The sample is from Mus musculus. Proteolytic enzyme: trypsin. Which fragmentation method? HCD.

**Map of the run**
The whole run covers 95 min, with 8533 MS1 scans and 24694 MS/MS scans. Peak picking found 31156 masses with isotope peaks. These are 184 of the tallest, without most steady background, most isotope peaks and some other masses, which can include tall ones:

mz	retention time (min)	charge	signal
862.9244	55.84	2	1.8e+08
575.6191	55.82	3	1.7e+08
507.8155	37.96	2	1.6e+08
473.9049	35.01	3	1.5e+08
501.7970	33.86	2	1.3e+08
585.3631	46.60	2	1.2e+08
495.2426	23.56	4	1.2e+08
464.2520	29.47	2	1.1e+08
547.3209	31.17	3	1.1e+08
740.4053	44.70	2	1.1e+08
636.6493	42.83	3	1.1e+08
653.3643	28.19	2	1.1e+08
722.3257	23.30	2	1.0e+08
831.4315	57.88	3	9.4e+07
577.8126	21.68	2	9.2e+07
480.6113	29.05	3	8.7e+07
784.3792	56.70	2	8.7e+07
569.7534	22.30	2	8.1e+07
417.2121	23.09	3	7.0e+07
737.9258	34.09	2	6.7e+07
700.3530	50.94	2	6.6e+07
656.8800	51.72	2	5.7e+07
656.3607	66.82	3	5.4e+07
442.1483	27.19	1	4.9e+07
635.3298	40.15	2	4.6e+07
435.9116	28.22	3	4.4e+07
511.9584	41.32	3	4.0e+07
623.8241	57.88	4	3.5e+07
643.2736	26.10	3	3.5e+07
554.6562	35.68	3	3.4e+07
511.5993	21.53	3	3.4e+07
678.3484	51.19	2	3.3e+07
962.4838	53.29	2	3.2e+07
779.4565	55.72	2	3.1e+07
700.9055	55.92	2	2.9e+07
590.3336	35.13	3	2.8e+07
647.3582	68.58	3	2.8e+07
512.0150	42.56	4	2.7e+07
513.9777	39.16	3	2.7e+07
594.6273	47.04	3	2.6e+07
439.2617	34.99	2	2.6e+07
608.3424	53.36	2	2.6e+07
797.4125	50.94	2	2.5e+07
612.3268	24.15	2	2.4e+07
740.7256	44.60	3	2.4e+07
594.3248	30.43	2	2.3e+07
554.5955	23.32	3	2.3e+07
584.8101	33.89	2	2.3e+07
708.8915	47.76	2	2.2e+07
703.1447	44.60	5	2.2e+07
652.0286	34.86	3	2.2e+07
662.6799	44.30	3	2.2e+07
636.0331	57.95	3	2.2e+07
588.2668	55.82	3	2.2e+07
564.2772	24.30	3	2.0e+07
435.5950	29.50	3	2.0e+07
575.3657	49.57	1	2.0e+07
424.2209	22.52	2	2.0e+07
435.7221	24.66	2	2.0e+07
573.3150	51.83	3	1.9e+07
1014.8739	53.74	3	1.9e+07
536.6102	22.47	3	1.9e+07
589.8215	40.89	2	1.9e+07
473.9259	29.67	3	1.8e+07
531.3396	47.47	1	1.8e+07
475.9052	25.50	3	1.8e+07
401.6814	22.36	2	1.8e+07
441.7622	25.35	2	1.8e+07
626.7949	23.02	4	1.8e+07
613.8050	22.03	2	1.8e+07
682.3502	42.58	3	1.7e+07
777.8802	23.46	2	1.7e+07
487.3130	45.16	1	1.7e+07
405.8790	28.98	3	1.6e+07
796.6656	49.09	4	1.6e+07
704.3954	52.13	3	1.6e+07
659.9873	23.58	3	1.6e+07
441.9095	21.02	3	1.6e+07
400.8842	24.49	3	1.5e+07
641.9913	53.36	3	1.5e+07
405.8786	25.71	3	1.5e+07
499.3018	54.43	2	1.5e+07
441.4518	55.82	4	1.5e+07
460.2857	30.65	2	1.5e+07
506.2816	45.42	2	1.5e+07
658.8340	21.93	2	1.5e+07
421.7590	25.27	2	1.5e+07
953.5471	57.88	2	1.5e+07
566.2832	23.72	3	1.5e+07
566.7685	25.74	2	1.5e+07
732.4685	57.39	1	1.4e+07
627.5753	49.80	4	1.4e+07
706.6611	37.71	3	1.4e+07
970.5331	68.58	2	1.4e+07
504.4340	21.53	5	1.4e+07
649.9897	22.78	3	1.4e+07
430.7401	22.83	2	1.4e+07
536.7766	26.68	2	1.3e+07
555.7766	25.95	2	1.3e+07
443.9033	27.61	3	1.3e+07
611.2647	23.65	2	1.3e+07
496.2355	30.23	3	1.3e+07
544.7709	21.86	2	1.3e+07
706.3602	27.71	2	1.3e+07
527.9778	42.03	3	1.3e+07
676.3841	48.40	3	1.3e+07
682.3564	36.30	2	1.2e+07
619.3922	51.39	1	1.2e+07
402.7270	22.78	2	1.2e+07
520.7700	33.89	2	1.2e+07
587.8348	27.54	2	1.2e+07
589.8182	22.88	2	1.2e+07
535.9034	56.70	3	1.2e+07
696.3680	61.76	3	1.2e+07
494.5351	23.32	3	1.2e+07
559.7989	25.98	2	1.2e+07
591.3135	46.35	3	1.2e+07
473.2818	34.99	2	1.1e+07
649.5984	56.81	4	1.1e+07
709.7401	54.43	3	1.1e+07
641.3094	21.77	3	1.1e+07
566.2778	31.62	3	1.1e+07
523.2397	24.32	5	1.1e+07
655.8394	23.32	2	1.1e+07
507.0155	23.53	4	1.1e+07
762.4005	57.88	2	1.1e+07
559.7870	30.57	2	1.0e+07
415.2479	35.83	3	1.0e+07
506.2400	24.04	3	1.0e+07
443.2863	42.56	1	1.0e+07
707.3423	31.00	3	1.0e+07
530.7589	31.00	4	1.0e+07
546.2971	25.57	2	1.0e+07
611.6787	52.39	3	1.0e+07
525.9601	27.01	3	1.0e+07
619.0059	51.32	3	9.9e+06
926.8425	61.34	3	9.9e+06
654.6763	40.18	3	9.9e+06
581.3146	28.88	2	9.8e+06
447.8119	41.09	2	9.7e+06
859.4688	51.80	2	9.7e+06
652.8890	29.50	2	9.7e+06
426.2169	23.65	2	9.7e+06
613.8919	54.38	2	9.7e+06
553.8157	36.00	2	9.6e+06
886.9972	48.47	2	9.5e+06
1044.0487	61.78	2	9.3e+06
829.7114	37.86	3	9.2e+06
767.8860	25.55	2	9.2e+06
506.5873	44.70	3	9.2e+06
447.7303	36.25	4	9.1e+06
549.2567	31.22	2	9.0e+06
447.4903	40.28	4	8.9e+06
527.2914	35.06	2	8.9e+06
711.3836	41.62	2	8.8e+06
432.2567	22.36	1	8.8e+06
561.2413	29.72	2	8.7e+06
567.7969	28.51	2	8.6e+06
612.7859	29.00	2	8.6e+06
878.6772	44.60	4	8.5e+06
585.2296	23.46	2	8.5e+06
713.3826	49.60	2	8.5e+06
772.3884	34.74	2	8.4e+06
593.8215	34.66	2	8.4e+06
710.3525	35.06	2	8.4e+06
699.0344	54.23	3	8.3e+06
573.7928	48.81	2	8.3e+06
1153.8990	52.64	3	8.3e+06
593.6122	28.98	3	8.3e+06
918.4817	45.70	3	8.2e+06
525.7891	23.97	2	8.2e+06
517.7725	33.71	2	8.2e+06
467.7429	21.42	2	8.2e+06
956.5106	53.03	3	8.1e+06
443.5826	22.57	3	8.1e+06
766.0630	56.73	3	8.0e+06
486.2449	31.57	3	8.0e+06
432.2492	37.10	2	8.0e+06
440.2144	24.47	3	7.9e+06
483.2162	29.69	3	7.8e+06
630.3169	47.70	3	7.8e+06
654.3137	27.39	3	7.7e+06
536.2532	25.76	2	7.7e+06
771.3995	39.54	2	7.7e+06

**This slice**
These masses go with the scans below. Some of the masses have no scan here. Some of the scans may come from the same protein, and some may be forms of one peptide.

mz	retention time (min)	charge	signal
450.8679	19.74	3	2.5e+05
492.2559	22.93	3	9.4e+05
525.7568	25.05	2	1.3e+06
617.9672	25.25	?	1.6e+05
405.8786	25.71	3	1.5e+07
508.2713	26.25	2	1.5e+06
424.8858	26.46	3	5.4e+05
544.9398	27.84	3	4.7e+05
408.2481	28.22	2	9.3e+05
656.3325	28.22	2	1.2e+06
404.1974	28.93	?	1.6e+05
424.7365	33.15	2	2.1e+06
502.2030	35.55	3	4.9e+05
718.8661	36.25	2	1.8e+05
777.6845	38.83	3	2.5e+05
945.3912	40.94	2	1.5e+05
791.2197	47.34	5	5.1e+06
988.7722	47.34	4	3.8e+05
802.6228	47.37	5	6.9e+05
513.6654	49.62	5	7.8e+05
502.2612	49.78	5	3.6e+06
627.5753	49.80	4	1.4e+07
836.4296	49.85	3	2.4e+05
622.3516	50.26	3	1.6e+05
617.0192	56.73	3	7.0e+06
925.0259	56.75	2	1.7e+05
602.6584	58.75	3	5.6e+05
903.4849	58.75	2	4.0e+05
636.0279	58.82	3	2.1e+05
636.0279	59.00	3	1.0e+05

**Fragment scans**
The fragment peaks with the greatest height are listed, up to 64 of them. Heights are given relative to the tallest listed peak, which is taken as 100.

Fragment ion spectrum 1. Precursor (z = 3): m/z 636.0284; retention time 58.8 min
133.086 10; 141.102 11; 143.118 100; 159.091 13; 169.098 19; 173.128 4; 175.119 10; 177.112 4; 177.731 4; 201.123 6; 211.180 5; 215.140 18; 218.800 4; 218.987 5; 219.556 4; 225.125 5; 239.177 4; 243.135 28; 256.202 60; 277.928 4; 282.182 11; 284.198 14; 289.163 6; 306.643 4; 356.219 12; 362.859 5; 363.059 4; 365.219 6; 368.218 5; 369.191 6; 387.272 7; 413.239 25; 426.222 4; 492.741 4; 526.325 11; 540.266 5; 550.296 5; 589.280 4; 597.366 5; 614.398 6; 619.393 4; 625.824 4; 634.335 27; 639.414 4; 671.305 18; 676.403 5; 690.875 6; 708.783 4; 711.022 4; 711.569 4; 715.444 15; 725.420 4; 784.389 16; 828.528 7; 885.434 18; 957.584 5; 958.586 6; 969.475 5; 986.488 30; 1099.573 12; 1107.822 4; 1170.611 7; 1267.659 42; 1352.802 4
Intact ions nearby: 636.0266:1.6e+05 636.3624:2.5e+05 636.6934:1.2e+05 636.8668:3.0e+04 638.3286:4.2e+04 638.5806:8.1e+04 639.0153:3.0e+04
What each peak is: 141.102 int(PA-28) | 143.118 a1 | 169.098 int(PA) | 175.119 y1 | 215.140 int(LT) | 225.125 int(LE-18) | 243.135 int(LE) | 256.202 a2 | 282.182 int(LPA) | 284.198 b2 | 289.163 y2 | 356.219 int(LEL) | 413.239 b3 | 426.222 y3 | 526.325 b4 | 540.266 y4 | 550.296 y9^2+ | 597.366 int(PALTTL) | 625.824 y11-17^2+ | 634.335 y11^2+ | 639.414 b5 | 671.305 y5 | 690.875 y12^2+ | 784.389 y6 | 885.434 y7 | 969.475 y8-17 | 986.488 y8 | 1099.573 y9 | 1170.611 y10 | 1267.659 y11
Call: (+57.02)-ILELLPALTTLMNHNR
Chance of being right: 0.70
Alternative assignments: another sequence or form - 0.30
Source protein: Fibrillin-1 (Fbn1, Q61554), if the peptide is right

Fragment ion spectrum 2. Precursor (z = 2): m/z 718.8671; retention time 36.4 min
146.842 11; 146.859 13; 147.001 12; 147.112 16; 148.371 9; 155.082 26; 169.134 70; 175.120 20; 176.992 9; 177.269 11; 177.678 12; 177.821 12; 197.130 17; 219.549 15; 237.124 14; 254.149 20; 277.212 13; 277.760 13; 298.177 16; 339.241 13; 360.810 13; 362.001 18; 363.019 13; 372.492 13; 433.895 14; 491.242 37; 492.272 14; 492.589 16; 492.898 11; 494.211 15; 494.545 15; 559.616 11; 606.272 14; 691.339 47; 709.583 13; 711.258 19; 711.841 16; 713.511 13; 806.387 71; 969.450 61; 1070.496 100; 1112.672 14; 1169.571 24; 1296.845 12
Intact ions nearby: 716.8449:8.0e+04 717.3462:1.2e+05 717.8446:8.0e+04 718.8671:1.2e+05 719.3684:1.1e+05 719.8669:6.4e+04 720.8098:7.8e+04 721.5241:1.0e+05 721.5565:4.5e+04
What each peak is: 175.120 y1 | 254.149 int(GPV) | 298.177 int(PVT) | 491.242 y4 | 606.272 y5 | 806.387 y7 | 969.450 y8 | 1070.496 y9 | 1169.571 y10
Call: IGPVTYSLDGC(+57.02)VR
Chance of being right: 0.99
Alternative assignments: none
Source protein: Laminin subunit alpha-2 (Lama2, Q60675)

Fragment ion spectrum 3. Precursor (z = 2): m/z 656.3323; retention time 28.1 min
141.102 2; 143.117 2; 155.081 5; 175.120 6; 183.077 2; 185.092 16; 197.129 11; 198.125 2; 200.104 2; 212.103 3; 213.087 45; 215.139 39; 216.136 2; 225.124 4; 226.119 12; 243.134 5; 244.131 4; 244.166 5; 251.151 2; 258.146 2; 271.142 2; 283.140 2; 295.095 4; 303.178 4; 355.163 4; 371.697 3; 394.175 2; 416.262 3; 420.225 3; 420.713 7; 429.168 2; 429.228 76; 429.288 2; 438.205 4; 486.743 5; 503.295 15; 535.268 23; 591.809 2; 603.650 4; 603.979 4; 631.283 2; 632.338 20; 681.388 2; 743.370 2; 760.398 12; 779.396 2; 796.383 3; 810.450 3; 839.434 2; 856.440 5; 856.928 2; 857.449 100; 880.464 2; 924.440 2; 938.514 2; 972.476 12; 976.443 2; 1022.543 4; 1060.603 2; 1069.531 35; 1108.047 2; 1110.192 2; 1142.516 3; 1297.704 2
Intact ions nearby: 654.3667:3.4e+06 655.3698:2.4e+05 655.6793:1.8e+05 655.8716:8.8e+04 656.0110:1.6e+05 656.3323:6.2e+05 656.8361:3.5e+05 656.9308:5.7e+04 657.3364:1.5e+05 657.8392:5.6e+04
What each peak is: 175.120 y1 | 185.092 int(PD-28) | 198.125 int(PQ-28) | 213.087 int(PD) | 215.139 a2 | 225.124 b2-18 | 226.119 int(PQ) | 243.134 b2 | 303.178 y2 | 355.163 int(PQE) | 371.697 y6-18^2+ | 416.262 y3 | 420.225 y7-18^2+ | 420.713 y7-17^2+ | 429.228 y7^2+ | 486.743 y8^2+ | 503.295 y4 | 535.268 y9^2+ | 591.809 y10^2+ | 632.338 y5 | 743.370 y6-17 | 760.398 y6 | 839.434 y7-18 | 857.449 y7 | 972.476 y8 | 1069.531 y9
Call: ELPDPQESIQR
Chance of being right: 0.99
Alternative assignments: none
Source protein: Serotransferrin (TF, Q29443, Bos taurus), a common contaminant

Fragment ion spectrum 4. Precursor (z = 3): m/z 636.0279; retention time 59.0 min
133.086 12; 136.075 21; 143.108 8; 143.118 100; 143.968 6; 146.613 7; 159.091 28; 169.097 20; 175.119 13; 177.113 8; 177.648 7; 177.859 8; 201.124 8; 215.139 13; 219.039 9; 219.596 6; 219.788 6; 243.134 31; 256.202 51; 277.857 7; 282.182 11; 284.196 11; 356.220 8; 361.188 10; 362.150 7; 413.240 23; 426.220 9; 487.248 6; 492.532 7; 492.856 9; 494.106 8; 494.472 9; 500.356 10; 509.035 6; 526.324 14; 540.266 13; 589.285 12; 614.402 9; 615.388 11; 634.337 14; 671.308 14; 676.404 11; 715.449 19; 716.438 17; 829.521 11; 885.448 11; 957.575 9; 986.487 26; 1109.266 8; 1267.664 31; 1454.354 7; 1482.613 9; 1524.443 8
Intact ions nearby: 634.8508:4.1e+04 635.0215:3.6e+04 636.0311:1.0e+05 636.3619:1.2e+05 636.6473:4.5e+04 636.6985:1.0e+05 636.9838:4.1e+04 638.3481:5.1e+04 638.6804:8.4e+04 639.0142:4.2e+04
What each peak is: 143.118 a1 | 169.097 int(PA) | 175.119 y1 | 215.139 int(LT) | 243.134 int(LE) | 256.202 a2 | 282.182 int(LPA) | 284.196 b2 | 356.220 int(LEL) | 413.240 b3 | 426.220 y3 | 526.324 b4 | 540.266 y4 | 634.337 y11^2+ | 671.308 y5 | 885.448 y7 | 986.487 y8 | 1267.664 y11
Call: (+57.02)-ILELLPALTTLMNHNR
Chance of being right: 0.70
Alternative assignments: another sequence or form - 0.30
Source protein: Fibrillin-1 (Fbn1, Q61554), if the peptide is right

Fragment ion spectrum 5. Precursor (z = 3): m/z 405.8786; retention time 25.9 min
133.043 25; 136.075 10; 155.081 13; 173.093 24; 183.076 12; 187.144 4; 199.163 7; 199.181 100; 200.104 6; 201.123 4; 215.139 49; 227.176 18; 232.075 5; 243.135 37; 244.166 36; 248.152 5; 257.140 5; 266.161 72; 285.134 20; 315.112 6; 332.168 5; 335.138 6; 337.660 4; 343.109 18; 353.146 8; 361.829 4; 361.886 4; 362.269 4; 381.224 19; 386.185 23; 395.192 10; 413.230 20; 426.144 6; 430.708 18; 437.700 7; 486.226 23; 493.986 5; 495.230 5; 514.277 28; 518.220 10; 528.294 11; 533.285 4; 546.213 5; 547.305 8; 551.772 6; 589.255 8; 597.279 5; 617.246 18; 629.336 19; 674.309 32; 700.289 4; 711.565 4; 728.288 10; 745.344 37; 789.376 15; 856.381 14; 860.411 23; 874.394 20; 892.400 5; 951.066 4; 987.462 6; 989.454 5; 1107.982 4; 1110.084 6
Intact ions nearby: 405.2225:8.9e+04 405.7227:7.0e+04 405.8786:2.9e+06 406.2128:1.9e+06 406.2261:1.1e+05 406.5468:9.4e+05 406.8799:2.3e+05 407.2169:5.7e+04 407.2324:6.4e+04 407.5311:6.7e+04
What each peak is: 133.043 imm(C(cam)) | 199.181 a2 | 227.176 b2 | 244.166 y2 | 381.224 y3 | 386.185 y6-18^2+ | 395.192 y6^2+ | 413.230 int(FHK) | 430.708 y7^2+ | 486.226 y8-18^2+ | 495.230 y8^2+ | 514.277 int(TFHK) | 528.294 y4 | 546.213 int(C(+57.02)TFH) | 551.772 y9^2+ | 629.336 y5 | 789.376 y6 | 860.411 y7 | 989.454 y8
Call: LLEAC(+57.02)TFHKP
Chance of being right: 0.99
Alternative assignments: none
Source protein: Serotransferrin (TF, Q29443, Bos taurus), a common contaminant

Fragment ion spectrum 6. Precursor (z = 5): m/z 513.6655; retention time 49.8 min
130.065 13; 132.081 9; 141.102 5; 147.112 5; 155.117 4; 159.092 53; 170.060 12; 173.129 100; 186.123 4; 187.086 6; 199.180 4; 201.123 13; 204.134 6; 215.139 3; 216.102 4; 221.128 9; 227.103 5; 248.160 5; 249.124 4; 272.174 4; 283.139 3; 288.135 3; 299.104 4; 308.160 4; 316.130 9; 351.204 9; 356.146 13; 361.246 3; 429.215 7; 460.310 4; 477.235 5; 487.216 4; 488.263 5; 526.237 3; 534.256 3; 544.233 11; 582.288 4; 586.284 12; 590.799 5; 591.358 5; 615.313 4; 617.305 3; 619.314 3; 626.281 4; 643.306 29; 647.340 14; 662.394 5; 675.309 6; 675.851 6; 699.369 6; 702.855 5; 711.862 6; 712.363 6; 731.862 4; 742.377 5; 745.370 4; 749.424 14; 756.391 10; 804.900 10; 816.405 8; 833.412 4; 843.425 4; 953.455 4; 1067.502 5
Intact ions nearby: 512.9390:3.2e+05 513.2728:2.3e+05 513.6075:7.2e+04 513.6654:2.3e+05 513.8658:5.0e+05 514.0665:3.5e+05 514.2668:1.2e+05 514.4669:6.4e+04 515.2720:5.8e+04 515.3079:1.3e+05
What each peak is: 147.112 y1 | 159.092 imm(W) | 173.129 a2 | 186.123 y2-18 | 201.123 b2 | 204.134 y2 | 249.124 y6^3+ | 288.135 int(WE-28) | 316.130 int(WE) | 351.204 y3 | 429.215 int(IWE) | 477.235 y8^2+ | 487.216 int(GK(+57.02)ED) | 488.263 y4 | 534.256 y9^2+ | 582.288 y10-17^2+ | 590.799 y10^2+ | 617.305 y5 | 647.340 y11^2+ | 702.855 y12-18^2+ | 711.862 y12^2+ | 712.363 y12^2+ isotope | 745.370 y6 | 804.900 y13^2+ | 816.405 y7 | 843.425 b8 | 953.455 y8 | 1067.502 y9
Call: TVGGK(+57.02)EDVIWELLNHAQEHFGK
Chance of being right: 0.50
Alternative assignments: (+57.02)-TVGGKEDVIWELLNHAQEHFGK - 0.10; TVGGKE(+57.02)DVIWELLNHAQEHFGK - 0.05; TVGGKED(+57.02)VIWELLNHAQEHFGK - 0.05; another sequence or form - 0.30
Source protein: Serotransferrin (TF, Q29443, Bos taurus), a common contaminant, if the peptide is right

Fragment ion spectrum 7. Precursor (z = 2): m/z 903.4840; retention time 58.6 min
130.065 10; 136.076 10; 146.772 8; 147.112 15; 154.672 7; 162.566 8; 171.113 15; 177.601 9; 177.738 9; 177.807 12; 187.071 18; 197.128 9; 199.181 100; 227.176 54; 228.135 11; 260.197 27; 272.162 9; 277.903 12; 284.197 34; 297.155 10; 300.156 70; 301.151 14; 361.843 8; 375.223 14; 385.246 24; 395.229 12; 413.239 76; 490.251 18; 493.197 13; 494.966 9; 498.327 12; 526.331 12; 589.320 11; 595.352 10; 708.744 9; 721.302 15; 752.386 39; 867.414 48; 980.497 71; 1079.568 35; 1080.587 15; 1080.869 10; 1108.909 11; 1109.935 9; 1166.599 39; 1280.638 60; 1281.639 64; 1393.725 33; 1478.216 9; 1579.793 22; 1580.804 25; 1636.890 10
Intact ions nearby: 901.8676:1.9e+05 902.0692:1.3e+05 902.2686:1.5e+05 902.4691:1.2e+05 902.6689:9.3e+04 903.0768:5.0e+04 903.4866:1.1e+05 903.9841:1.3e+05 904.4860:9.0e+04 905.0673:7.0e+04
What each peak is: 136.076 imm(Y) | 147.112 y1 | 171.113 int(LG) | 187.071 int(GE) | 199.181 a2 | 227.176 b2 | 228.135 int(IN) | 260.197 y2 | 284.197 b3 | 300.156 int(LGE) | 301.151 int(NSV) | 375.223 y3 | 385.246 a4 | 395.229 b4-18 | 413.239 b4 | 490.251 y4 | 493.197 int(DYVD) | 498.327 a5 | 526.331 b5 | 589.320 y5 | 752.386 y6 | 867.414 y7 | 980.497 y8 | 1079.568 y9 | 1166.599 y10 | 1280.638 y11 | 1281.639 y11 isotope | 1393.725 y12 | 1579.793 y14 | 1580.804 y14 isotope
Call: LLGEINSVIDYVDDIK
Chance of being right: 0.99
Alternative assignments: none
Source protein: Laminin subunit alpha-2 (Lama2, Q60675)

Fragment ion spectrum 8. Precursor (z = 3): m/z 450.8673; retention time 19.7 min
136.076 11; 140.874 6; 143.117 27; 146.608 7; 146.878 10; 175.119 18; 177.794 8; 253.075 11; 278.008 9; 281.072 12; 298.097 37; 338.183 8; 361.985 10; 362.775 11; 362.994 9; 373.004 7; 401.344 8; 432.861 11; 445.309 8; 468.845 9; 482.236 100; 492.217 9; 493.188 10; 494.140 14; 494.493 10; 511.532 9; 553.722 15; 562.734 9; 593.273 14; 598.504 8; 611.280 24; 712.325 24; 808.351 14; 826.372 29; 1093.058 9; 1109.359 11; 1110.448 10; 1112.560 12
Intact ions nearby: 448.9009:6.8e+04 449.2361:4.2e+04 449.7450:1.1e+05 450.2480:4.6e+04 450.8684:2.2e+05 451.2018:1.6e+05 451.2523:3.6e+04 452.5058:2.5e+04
What each peak is: 136.076 imm(Y) | 175.119 y1 | 298.097 int(C(+57.02)H) | 338.183 y2 | 482.236 y4 | 553.722 y9-17^2+ | 593.273 y5-18 | 611.280 y5 | 712.325 y6 | 808.351 y7-18 | 826.372 y7
Call: GGIC(+57.02)HNTEGSYR
Chance of being right: 0.99
Alternative assignments: none
Source protein: Fibrillin-1 (Fbn1, Q61554)

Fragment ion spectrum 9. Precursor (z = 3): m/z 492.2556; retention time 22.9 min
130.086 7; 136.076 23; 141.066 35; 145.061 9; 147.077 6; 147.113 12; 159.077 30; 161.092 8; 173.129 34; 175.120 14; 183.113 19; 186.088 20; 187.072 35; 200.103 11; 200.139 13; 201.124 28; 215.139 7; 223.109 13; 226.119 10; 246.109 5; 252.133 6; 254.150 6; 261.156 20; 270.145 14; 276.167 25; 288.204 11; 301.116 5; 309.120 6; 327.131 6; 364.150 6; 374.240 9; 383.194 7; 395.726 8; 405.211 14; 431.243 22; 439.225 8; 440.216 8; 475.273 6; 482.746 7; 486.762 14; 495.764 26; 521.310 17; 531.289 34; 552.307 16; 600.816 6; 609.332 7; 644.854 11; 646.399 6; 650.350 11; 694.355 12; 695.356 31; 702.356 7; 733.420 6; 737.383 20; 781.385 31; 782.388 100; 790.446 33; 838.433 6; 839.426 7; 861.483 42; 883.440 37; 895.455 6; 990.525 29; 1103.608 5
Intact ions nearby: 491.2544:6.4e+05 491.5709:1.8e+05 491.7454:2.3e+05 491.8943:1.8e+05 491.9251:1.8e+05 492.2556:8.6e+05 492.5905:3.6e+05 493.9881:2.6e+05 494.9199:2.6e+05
What each peak is: 159.077 a2 | 175.120 y1 | 187.072 b2 | 276.167 y2 | 301.116 int(DAN) | 395.726 y7^2+ | 405.211 y3 | 431.243 y8^2+ | 486.762 y9-18^2+ | 495.764 y9^2+ | 552.307 y10^2+ | 600.816 y11-17^2+ | 609.332 y11^2+ | 644.854 y12^2+ | 702.356 y13^2+ | 733.420 y6 | 790.446 y7 | 861.483 y8 | 990.525 y9 | 1103.608 y10
Call: ADANLEAGSLKETR
Chance of being right: 0.99
Alternative assignments: none
Source protein: Fibrillin-1 (Fbn1, Q61554)

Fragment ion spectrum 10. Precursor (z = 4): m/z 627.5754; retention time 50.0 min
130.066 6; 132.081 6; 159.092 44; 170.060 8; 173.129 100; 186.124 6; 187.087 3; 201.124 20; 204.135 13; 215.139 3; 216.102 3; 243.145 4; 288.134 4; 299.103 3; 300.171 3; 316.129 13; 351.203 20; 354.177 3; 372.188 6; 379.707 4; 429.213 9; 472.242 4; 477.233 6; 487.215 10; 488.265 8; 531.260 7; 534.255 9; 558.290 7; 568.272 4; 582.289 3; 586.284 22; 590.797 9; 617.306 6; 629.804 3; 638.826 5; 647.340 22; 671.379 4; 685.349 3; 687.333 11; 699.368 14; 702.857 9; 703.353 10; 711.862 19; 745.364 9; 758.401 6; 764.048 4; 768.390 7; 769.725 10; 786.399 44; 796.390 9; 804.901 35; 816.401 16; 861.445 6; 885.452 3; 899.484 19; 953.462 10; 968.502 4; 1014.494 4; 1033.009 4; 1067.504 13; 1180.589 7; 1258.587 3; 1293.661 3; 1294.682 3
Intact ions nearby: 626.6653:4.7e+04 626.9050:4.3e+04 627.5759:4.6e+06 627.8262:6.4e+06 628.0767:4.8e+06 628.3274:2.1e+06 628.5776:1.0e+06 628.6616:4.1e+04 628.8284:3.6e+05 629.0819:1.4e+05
What each peak is: 159.092 imm(W) | 173.129 a2 | 186.124 y2-18 | 201.124 b2 | 204.135 y2 | 243.145 int(GGK) | 288.134 int(WE-28) | 300.171 int(IW) | 316.129 int(WE) | 351.203 y3 | 372.188 int(GGKE) | 429.213 int(IWE) | 472.242 int(KEDV) | 477.233 y8^2+ | 488.265 y4 | 534.255 y9^2+ | 582.289 y10-17^2+ | 590.797 y10^2+ | 617.306 y5 | 638.826 y11-17^2+ | 647.340 y11^2+ | 687.333 b7 | 702.857 y12-18^2+ | 703.353 y12-17^2+ | 711.862 y12^2+ | 745.364 y6 | 758.401 a8 | 768.390 b8-18 | 769.725 y20^3+ | 786.399 b8 | 796.390 y13-17^2+ | 804.901 y13^2+ | 816.401 y7 | 861.445 y14^2+ | 899.484 b9 | 953.462 y8 | 1033.009 y17^2+ | 1067.504 y9 | 1180.589 y10 | 1293.661 y11
Call: TVGGKEDVIWELLNHAQEHFGK
Chance of being right: 0.99
Alternative assignments: none
Source protein: Serotransferrin (TF, Q29443, Bos taurus), a common contaminant

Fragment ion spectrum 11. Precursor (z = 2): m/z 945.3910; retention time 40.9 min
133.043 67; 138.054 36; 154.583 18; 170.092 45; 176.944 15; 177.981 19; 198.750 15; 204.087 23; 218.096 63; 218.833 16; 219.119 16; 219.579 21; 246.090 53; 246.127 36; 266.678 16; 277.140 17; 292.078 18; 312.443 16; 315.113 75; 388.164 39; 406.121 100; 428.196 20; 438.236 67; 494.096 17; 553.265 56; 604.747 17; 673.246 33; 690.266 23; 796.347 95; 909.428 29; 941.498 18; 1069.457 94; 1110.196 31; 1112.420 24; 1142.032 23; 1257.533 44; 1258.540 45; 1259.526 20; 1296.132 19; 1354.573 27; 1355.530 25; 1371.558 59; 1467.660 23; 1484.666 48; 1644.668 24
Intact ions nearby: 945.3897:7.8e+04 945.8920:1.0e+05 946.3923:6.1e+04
What each peak is: 133.043 imm(C(cam)) | 218.096 a2 | 246.090 b2 | 292.078 int(MC(+57.02)) | 388.164 int(C(+57.02)LN) | 406.121 b3 | 438.236 y4 | 553.265 y5 | 673.246 b6-17 | 690.266 b6 | 796.347 y7 | 909.428 y8 | 1069.457 y9 | 1257.533 y11 | 1258.540 y11 isotope | 1371.558 y12 | 1484.666 y13 | 1644.668 y14
Call: NMC(+57.02)LNGMC(+57.02)INEDGSFK
Chance of being right: 0.99
Alternative assignments: none
Source protein: Fibrillin-1 (Fbn1, Q61554) (or a close relative)

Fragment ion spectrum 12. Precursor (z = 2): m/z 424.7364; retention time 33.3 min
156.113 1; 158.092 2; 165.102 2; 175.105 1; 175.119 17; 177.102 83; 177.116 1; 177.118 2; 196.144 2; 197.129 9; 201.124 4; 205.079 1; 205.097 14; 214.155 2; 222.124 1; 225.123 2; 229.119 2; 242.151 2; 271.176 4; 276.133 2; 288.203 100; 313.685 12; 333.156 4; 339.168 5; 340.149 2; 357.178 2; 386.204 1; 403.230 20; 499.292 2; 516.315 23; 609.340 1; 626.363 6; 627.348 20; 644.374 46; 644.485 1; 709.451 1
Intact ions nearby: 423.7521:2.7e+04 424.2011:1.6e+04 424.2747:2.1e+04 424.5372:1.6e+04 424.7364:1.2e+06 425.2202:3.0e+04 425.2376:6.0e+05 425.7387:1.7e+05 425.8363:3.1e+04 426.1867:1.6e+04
What each peak is: 158.092 y1-17 | 175.119 y1 | 177.102 a2 | 201.124 int(LD-28) | 205.097 b2 | 214.155 int(QL-28) | 229.119 int(LD) | 242.151 int(QL) | 271.176 y2-17 | 276.133 int(FQ) | 288.203 y2 | 313.685 y5-18^2+ | 333.156 b3 | 357.178 int(QLD) | 386.204 y3-17 | 403.230 y3 | 499.292 y4-17 | 516.315 y4 | 626.363 y5-18 | 627.348 y5-17 | 644.374 y5
Call: GFQLDIR
Chance of being right: 0.99
Alternative assignments: none
Source protein: Fibrillin-1 (Fbn1, Q61554)

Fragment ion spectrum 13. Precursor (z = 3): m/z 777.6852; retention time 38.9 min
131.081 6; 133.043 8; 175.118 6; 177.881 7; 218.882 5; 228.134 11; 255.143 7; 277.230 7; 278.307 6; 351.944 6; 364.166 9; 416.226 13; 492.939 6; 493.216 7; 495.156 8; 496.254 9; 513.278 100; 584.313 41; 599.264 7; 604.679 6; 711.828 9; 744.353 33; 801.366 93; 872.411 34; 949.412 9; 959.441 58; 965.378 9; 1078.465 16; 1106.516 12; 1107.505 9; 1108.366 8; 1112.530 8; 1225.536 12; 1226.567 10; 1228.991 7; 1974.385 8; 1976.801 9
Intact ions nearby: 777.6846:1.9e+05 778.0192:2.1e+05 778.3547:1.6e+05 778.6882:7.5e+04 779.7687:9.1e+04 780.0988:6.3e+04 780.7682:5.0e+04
What each peak is: 133.043 imm(C(cam)) | 175.118 y1 | 228.134 b2 | 255.143 y2-17 | 364.166 y7-17^2+ | 416.226 y4 | 496.254 y5-17 | 513.278 y5 | 584.313 y6 | 744.353 y7 | 801.366 y8 | 872.411 y9 | 949.412 b7 | 959.441 y10 | 1078.465 b8 | 1106.516 y11 | 1225.536 b9
Call: INNC(+57.02)K(+57.02)FDEFFSAGC(+57.02)APGSPR
Chance of being right: 0.50
Alternative assignments: (+57.02)-INNC(+57.02)KFDEFFSAGC(+57.02)APGSPR - 0.15; INNC(+57.02)KFD(+57.02)EFFSAGC(+57.02)APGSPR - 0.05; another sequence or form - 0.30
Source protein: Serotransferrin (TF, Q29443, Bos taurus), a common contaminant, if the peptide is right

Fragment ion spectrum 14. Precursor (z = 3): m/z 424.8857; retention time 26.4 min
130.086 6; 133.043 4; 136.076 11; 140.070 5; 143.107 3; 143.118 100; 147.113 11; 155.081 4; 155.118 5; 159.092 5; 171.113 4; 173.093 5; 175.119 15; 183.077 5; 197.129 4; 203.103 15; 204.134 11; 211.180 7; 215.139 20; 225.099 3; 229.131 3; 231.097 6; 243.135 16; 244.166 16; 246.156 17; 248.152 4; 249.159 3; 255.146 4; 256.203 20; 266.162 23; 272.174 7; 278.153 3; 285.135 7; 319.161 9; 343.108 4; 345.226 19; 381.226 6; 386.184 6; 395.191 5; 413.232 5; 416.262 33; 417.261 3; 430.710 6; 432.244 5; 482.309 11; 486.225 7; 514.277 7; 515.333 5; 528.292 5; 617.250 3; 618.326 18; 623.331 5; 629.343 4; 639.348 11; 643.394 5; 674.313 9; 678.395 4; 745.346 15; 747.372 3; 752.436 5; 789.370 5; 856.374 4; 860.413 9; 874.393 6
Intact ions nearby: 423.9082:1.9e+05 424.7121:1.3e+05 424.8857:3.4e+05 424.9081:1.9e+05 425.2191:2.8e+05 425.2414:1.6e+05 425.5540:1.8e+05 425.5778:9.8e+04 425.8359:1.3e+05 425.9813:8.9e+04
Relative to scan 5, this peptide measures about 57.02 Da heavier. Shared peaks include scan 5's y2, y3, y4, y5, y6, y6^2+, y7 and y7^2+.
What each peak is: 133.043 imm(C(cam)) | 143.118 a1 | 171.113 b1 | 244.166 y2 | 256.203 a2 | 381.226 y3 | 386.184 y6-18^2+ | 395.191 y6^2+ | 413.232 b3 | 430.710 y7^2+ | 486.225 y8-18^2+ | 514.277 int(TFHK) | 528.292 y4 | 629.343 y5 | 745.346 b6 | 789.370 y6 | 860.413 y7
Call: (+57.02)-LLEAC(+57.02)TFHKP
Chance of being right: 0.85
Alternative assignments: another sequence or form - 0.15
Source protein: Serotransferrin (TF, Q29443, Bos taurus), a common contaminant

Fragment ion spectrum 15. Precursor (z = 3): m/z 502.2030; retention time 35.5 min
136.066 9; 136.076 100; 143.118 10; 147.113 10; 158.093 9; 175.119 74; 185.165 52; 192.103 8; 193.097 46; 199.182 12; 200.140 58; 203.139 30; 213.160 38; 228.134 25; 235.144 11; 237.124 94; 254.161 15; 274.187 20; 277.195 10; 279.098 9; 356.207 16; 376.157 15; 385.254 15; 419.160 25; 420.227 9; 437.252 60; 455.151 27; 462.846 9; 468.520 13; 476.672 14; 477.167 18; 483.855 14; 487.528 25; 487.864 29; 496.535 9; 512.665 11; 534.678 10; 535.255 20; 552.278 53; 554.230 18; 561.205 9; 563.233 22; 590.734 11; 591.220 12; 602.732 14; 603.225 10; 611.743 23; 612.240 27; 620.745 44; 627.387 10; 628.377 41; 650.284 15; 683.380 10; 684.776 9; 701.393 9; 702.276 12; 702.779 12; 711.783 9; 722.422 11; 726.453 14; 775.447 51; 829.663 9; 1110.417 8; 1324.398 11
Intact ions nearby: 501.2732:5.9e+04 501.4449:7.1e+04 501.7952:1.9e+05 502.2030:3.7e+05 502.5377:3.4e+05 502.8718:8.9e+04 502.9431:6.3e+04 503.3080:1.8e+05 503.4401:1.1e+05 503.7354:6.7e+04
What each peak is: 136.076 imm(Y) | 158.093 y1-17 | 175.119 y1 | 237.124 a2 | 274.187 y2 | 279.098 int(YD) | 420.227 y3-17 | 437.252 y3 | 468.520 y11^3+ | 535.255 y4-17 | 552.278 y4 | 554.230 y9-18^2+ | 563.233 y9^2+ | 611.743 y10-18^2+ | 612.240 y10-18^2+ isotope | 620.745 y10^2+ | 702.276 y11^2+ | 702.779 y11^2+ isotope
Call: TYDSYLGDDYVR + a calcium ion in place of two protons (+37.947 Da) (site open)
Chance of being right: 0.90
Alternative assignments: none
Source protein: Serotransferrin (TF, Q29443, Bos taurus), a common contaminant

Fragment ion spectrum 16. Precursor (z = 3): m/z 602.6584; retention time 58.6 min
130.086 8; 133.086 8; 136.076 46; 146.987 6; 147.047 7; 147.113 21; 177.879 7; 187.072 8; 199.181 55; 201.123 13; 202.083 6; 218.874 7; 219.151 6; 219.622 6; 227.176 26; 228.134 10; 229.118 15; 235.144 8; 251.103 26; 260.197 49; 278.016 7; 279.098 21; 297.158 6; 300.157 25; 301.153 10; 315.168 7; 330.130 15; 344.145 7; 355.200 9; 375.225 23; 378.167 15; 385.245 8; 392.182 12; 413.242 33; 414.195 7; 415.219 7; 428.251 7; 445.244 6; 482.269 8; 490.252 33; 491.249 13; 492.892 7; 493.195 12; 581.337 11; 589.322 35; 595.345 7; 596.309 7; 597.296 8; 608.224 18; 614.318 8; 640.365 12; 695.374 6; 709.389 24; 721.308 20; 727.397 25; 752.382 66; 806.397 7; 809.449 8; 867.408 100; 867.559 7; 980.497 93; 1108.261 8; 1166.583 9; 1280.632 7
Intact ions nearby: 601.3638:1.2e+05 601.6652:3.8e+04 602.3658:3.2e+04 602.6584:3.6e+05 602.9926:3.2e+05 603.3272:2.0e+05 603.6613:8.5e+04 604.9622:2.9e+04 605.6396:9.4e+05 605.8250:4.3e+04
The same neutral mass as scan 7, at another charge and at about the same time. Recurring here: that scan's y3, y4, y5, y6, y7, y8, y10 and y11.
What each peak is: 130.086 y1-17 | 136.076 imm(Y) | 147.113 y1 | 187.072 int(GE) | 199.181 a2 | 201.123 int(ID-28) | 202.083 int(NS) | 227.176 b2 | 228.134 int(IN) | 229.118 int(ID) | 251.103 int(DY-28) | 260.197 y2 | 279.098 int(DY) | 297.158 int(INS-18) | 300.157 int(LGE) | 301.153 int(NSV) | 315.168 int(INS) | 330.130 int(VDD) | 344.145 int(DDI) | 375.225 y3 | 378.167 int(DYV) | 385.245 a4 | 392.182 int(IDY) | 413.242 b4 | 415.219 int(SVID) | 490.252 y4 | 491.249 int(VIDY) | 493.195 int(DYVD) | 589.322 y5 | 640.365 b6 | 709.389 b7-18 | 727.397 b7 | 752.382 y6 | 809.449 b8-17 | 867.408 y7 | 980.497 y8 | 1166.583 y10 | 1280.632 y11
Call: LLGEINSVIDYVDDIK
Chance of being right: 0.99
Alternative assignments: none
Source protein: Laminin subunit alpha-2 (Lama2, Q60675)

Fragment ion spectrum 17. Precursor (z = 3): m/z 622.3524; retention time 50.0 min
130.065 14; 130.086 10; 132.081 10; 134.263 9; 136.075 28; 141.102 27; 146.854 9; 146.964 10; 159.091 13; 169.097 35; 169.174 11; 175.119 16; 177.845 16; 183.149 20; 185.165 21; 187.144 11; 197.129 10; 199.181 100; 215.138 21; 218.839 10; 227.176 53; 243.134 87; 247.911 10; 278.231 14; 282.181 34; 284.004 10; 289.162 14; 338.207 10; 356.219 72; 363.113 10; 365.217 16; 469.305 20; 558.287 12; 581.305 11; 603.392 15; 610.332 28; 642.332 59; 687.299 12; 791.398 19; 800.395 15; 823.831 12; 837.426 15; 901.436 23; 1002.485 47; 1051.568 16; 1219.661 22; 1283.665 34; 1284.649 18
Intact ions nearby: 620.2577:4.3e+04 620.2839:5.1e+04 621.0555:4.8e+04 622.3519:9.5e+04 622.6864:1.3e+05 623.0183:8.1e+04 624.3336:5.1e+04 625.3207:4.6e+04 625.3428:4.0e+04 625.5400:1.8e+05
What each peak is: 141.102 int(PA-28) | 169.097 int(PA) | 175.119 y1 | 187.144 int(LT-28) | 197.129 int(LT-18) | 199.181 a2 | 215.138 int(LT) | 227.176 b2 | 243.134 int(LE) | 282.181 int(LPA) | 289.162 y2 | 338.207 b3-18 | 356.219 b3 | 469.305 b4 | 558.287 y9^2+ | 610.332 y11-64^2+ | 642.332 y11^2+ | 687.299 y5 | 800.395 y6 | 901.436 y7 | 1002.485 y8 | 1051.568 y9-64 | 1219.661 y11-64 | 1283.665 y11
Call: ILELLPALTTLM(+15.99)NHNR
Chance of being right: 0.99
Alternative assignments: none
Source protein: Fibrillin-1 (Fbn1, Q61554)

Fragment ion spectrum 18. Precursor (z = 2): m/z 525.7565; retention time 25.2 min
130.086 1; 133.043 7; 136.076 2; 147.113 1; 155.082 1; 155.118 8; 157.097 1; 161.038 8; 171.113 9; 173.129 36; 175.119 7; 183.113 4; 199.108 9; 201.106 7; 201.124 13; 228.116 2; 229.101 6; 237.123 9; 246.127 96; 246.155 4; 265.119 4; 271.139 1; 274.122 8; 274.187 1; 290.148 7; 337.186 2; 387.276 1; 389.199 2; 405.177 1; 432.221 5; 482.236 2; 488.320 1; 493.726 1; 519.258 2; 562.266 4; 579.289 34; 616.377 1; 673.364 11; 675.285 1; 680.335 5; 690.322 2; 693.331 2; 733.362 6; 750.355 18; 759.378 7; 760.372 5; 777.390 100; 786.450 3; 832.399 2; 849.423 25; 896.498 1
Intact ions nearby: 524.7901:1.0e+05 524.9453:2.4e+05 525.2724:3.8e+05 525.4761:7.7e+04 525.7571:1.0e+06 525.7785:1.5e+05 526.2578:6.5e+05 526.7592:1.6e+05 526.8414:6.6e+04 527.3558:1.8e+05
What each peak is: 133.043 a1 | 136.076 imm(Y) | 155.082 int(PG) | 171.113 int(PT-28) | 175.119 y1 | 199.108 int(PT) | 246.127 a2 | 274.122 b2 | 290.148 y5^2+ | 389.199 y7^2+ | 405.177 int(PGSY) | 482.236 y4 | 562.266 y5-17 | 579.289 y5 | 680.335 y6 | 759.378 y7-18 | 777.390 y7
Call: C(+57.02)IPTPGSYR
Chance of being right: 0.99
Alternative assignments: none
Source protein: Fibrillin-1 (Fbn1, Q61554)
Likely co-fragmented peptide: TVVGNFGEAR (2+, m/z 525.27): 201.124 b2 | 246.155 y2 | 432.221 y4 | 693.331 y6 | 750.355 y7 | 849.423 y8

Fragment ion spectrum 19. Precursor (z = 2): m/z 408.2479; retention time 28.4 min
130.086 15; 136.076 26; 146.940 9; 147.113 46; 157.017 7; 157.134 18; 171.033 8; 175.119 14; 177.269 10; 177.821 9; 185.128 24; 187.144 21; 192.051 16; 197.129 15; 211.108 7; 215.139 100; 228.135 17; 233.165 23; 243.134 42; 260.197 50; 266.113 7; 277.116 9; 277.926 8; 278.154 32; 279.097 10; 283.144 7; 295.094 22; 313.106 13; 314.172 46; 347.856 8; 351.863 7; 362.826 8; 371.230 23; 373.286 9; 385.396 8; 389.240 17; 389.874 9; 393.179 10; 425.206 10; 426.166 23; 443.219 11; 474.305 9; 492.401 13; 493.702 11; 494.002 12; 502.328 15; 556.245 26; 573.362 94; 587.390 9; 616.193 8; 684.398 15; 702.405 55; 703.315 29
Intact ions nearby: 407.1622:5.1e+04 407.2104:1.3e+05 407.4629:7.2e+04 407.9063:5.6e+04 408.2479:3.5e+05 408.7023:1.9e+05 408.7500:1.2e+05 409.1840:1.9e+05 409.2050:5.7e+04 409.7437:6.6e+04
What each peak is: 130.086 y1-17 | 147.113 y1 | 157.134 int(AL-28) | 185.128 int(AL) | 215.139 a2 | 243.134 b2 | 260.197 y2 | 314.172 b3 | 371.230 y3-18 | 389.240 y3 | 502.328 y4 | 573.362 y5 | 684.398 y6-18 | 702.405 y6
Call: LEALELK
Chance of being right: 0.90
Alternative assignments: none
Source protein: Glutathione S-transferase omega-1 (Gsto1, O09131) (or a close relative)

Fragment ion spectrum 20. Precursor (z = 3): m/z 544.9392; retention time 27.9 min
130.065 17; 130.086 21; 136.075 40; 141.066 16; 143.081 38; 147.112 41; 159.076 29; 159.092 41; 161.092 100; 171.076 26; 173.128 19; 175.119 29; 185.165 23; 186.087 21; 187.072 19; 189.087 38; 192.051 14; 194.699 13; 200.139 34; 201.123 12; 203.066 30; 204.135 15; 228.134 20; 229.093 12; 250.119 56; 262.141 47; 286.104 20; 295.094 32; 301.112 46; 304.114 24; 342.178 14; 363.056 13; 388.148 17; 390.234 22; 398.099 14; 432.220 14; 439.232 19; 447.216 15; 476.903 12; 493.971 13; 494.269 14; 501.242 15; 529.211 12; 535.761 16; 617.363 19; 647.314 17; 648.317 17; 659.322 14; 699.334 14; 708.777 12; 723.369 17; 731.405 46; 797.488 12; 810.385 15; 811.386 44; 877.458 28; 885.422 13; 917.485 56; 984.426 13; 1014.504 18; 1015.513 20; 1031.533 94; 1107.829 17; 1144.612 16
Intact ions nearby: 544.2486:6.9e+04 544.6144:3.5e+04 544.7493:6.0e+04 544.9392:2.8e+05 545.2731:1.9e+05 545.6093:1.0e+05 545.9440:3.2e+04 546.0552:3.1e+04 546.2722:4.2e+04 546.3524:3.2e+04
What each peak is: 130.086 y1-17 | 147.112 y1 | 159.092 imm(W) | 161.092 a2 | 171.076 b2-18 | 189.087 b2 | 262.141 y2 | 286.104 b3-18 | 301.112 int(DAN) | 304.114 b3 | 342.178 int(NIN) | 388.148 int(SDAN) | 390.234 y3 | 617.363 y5 | 731.405 y6 | 917.485 y7 | 1014.504 y8-17 | 1015.513 y8-17 isotope | 1031.533 y8 | 1144.612 y9
Call: TSDANINWNNLKDK
Chance of being right: 0.99
Alternative assignments: none
Source protein: Serotransferrin (TF, Q29443, Bos taurus), a common contaminant

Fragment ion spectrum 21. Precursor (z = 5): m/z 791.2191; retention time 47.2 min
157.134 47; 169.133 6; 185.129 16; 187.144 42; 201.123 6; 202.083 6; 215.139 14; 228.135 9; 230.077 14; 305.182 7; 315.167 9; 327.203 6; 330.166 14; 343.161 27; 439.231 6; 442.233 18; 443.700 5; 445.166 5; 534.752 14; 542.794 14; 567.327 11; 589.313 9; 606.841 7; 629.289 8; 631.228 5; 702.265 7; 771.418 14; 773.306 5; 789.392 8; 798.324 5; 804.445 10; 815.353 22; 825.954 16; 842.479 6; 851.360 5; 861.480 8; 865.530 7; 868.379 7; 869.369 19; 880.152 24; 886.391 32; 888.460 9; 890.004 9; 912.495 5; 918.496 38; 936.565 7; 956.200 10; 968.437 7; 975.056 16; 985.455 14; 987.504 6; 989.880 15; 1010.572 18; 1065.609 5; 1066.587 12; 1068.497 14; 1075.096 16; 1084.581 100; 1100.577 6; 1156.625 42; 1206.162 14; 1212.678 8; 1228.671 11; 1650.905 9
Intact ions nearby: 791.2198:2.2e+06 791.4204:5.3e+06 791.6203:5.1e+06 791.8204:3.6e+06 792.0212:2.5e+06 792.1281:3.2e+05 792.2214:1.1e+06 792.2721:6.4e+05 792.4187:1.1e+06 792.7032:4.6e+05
What each peak is: 157.134 a2 | 185.129 b2 | 187.144 int(TL-28) | 201.123 int(IS) | 202.083 int(SN) | 215.139 int(TL) | 228.135 int(NL) | 230.077 int(DGG) | 305.182 y3 | 315.167 int(ISN) | 327.203 int(GGLV) | 330.166 int(TLD) | 343.161 int(LDGG) | 439.231 int(PNNL) | 445.166 int(SNNE) | 542.794 y10^2+ | 567.327 int(PNNLK) | 589.313 y5 | 606.841 y11^2+ | 629.289 b6 | 771.418 y21^3+ | 789.392 y7 | 798.324 b8-17 | 804.445 y22^3+ | 815.353 b8 | 825.954 y15^2+ | 868.379 b9-18 | 869.369 b9-17 | 880.152 y25^3+ | 886.391 b9 | 888.460 y8 | 890.004 y16^2+ | 918.496 y26^3+ | 956.200 y27^3+ | 968.437 b10-17 | 975.056 y18^2+ | 985.455 b10 | 989.880 y28^3+ | 1010.572 y19^2+ | 1068.497 b11-18 | 1075.096 y20^2+ | 1084.581 y10 | 1156.625 y21^2+ | 1206.162 y22^2+ | 1212.678 y11 | 1650.905 y15
Call: AISNNEADAVTLDGGLVYEAGLKPNNLKPVVAEFHGTK
Chance of being right: 0.99
Alternative assignments: none
Source protein: Serotransferrin (TF, Q29443, Bos taurus), a common contaminant

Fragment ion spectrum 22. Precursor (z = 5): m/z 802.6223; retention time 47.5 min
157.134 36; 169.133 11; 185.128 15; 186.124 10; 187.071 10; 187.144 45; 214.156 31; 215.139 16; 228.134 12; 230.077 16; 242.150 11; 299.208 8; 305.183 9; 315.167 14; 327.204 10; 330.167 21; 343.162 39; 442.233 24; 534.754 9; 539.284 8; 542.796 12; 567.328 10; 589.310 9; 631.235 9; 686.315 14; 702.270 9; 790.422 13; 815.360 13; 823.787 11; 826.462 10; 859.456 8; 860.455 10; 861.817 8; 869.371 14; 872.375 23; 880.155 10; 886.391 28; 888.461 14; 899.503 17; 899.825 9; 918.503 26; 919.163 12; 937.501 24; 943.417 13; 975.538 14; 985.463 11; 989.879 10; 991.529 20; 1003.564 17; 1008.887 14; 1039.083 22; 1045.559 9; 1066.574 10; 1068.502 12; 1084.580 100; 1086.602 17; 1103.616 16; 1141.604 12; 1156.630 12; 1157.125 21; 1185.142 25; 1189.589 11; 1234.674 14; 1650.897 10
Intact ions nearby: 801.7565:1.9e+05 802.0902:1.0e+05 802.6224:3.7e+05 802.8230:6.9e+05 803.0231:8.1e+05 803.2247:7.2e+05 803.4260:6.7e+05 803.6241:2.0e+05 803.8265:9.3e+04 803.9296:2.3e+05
What each peak is: 157.134 a2 | 185.128 b2 | 187.071 int(AD) | 187.144 int(TL-28) | 215.139 int(TL) | 228.134 int(NL) | 230.077 int(DGG) | 242.150 int(AGL) | 299.208 int(LK(+57.02)) | 305.183 y3 | 315.167 int(ISN) | 327.204 int(GGLV) | 330.167 int(TLD) | 343.162 int(LDGG) | 542.796 y10^2+ | 567.328 int(PNNLK) | 589.310 y5 | 790.422 y21^3+ | 815.360 b8 | 869.371 b9-17 | 880.155 y24^3+ | 886.391 b9 | 888.461 y8 | 918.503 y16^2+ | 937.501 y26^3+ | 985.463 b10 | 1003.564 y18^2+ | 1008.887 y28^3+ | 1039.083 y19^2+ | 1066.574 y10-18 | 1068.502 b11-18 | 1084.580 y10 | 1103.616 y20^2+ | 1185.142 y21^2+ | 1234.674 y22^2+ | 1650.897 y15
Call: AISNNEADAVTLDGGLVYEAGLK(+57.02)PNNLKPVVAEFHGTK
Chance of being right: 0.35
Alternative assignments: another sequence or form - 0.65
Source protein: Serotransferrin (TF, Q29443, Bos taurus), a common contaminant, if the peptide is right

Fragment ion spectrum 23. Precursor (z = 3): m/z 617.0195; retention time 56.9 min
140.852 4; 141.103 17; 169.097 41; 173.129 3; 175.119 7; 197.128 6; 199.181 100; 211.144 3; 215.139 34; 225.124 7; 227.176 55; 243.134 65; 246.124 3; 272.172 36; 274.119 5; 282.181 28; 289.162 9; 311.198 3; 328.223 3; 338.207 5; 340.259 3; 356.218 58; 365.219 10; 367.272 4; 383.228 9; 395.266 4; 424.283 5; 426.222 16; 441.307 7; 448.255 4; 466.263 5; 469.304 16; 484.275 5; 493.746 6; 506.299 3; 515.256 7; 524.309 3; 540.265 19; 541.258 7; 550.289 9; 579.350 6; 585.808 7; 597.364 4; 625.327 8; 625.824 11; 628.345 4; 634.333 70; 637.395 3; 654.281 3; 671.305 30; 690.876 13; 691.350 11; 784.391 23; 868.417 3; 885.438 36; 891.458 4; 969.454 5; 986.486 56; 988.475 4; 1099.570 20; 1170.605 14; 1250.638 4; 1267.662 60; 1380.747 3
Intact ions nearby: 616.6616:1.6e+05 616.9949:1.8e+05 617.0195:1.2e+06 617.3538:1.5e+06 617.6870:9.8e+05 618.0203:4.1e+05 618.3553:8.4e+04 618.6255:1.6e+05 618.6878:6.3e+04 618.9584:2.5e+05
Against scan 17, this peptide measures about 16.00 Da lighter. Recurring here: that scan's b2, b3, b4, y1 and y2. Moved by the same mass, divided by the ion's charge: that scan's y5 to 671.305, y6 to 784.391, y7 to 885.438, y8 to 986.486, y9^2+ to 550.289.
What each peak is: 141.103 int(PA-28) | 169.097 int(PA) | 175.119 y1 | 197.128 int(LT-18) | 199.181 a2 | 211.144 int(LP) | 215.139 int(LT) | 225.124 int(LE-18) | 227.176 b2 | 243.134 int(LE) | 282.181 int(LPA) | 289.162 y2 | 328.223 a3 | 338.207 b3-18 | 356.218 b3 | 383.228 int(PALT) | 395.266 int(LLPA) | 426.222 y3 | 441.307 a4 | 469.304 b4 | 484.275 int(PALTT) | 493.746 y8^2+ | 540.265 y4 | 550.289 y9^2+ | 585.808 y10^2+ | 597.364 int(PALTTL) | 625.327 y11-18^2+ | 625.824 y11-17^2+ | 634.333 y11^2+ | 654.281 y5-17 | 671.305 y5 | 690.876 y12^2+ | 784.391 y6 | 868.417 y7-17 | 885.438 y7 | 969.454 y8-17 | 986.486 y8 | 1099.570 y9 | 1170.605 y10 | 1250.638 y11-17 | 1267.662 y11 | 1380.747 y12
Call: ILELLPALTTLMNHNR
Chance of being right: 0.99
Alternative assignments: none
Source protein: Fibrillin-1 (Fbn1, Q61554)

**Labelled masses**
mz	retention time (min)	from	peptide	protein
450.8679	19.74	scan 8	GGIC(+57.02)HNTEGSYR	Fbn1
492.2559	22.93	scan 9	ADANLEAGSLKETR	Fbn1
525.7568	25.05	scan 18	C(+57.02)IPTPGSYR	Fbn1
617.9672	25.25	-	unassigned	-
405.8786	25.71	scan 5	LLEAC(+57.02)TFHKP	TF of Bos taurus, a contaminant
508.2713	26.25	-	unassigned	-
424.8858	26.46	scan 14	(+57.02)-LLEAC(+57.02)TFHKP	TF of Bos taurus, a contaminant
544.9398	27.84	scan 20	TSDANINWNNLKDK	TF of Bos taurus, a contaminant
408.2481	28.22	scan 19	LEALELK	Gsto1 (or a close relative)
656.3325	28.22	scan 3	ELPDPQESIQR	TF of Bos taurus, a contaminant
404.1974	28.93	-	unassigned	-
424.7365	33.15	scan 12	GFQLDIR	Fbn1
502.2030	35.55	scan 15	TYDSYLGDDYVR and a calcium ion in place of two protons (+37.947 Da), position not fixed by the fragments	TF of Bos taurus, a contaminant
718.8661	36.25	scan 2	IGPVTYSLDGC(+57.02)VR	Lama2
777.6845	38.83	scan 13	INNC(+57.02)K(+57.02)FDEFFSAGC(+57.02)APGSPR (uncertain)	TF of Bos taurus, a contaminant, if the peptide is right
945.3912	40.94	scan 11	NMC(+57.02)LNGMC(+57.02)INEDGSFK	Fbn1 (or a close relative)
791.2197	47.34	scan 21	AISNNEADAVTLDGGLVYEAGLKPNNLKPVVAEFHGTK	TF of Bos taurus, a contaminant
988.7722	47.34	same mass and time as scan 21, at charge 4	AISNNEADAVTLDGGLVYEAGLKPNNLKPVVAEFHGTK	TF of Bos taurus, a contaminant
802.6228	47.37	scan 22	AISNNEADAVTLDGGLVYEAGLK(+57.02)PNNLKPVVAEFHGTK (only a guess)	TF of Bos taurus, a contaminant, if the peptide is right
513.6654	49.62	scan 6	TVGGK(+57.02)EDVIWELLNHAQEHFGK (only a guess)	TF of Bos taurus, a contaminant, if the peptide is right
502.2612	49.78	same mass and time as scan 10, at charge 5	TVGGKEDVIWELLNHAQEHFGK	TF of Bos taurus, a contaminant
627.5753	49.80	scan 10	TVGGKEDVIWELLNHAQEHFGK	TF of Bos taurus, a contaminant
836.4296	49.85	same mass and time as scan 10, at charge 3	TVGGKEDVIWELLNHAQEHFGK	TF of Bos taurus, a contaminant
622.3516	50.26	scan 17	ILELLPALTTLM(+15.99)NHNR	Fbn1
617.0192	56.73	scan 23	ILELLPALTTLMNHNR	Fbn1
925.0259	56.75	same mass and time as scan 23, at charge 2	ILELLPALTTLMNHNR	Fbn1
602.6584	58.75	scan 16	LLGEINSVIDYVDDIK	Lama2
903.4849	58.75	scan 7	LLGEINSVIDYVDDIK	Lama2
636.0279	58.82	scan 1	(+57.02)-ILELLPALTTLMNHNR (uncertain)	Fbn1, if the peptide is right
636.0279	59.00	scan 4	(+57.02)-ILELLPALTTLMNHNR (uncertain)	Fbn1, if the peptide is right

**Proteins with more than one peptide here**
- Scans 2, 7 and 16: 2 peptides of Laminin subunit alpha-2 (Lama2, Q60675). These scans cover residues 1841-1856 and 2895-2907 of its 3118 residues.
- Scans 3, 5, 10, 14, 15, 20 and 21: 6 peptides of Serotransferrin (TF, Q29443, Bos taurus), a common contaminant. These scans cover residues 69-106, 156-166, 278-299, 457-470, 671-682 and 695-704 of its 704 residues. Scans 6, 13 and 22 may belong here too.
- Scans 8, 9, 11, 12, 17, 18 and 23: 6 peptides of Fibrillin-1 (Fbn1, Q61554). These scans cover residues 25-38, 467-475, 481-487, 582-597, 1128-1139 and 2779-2794 of its 2873 residues. 1 of the peptides could also come from a close relative. Scans 1 and 4 may belong here too.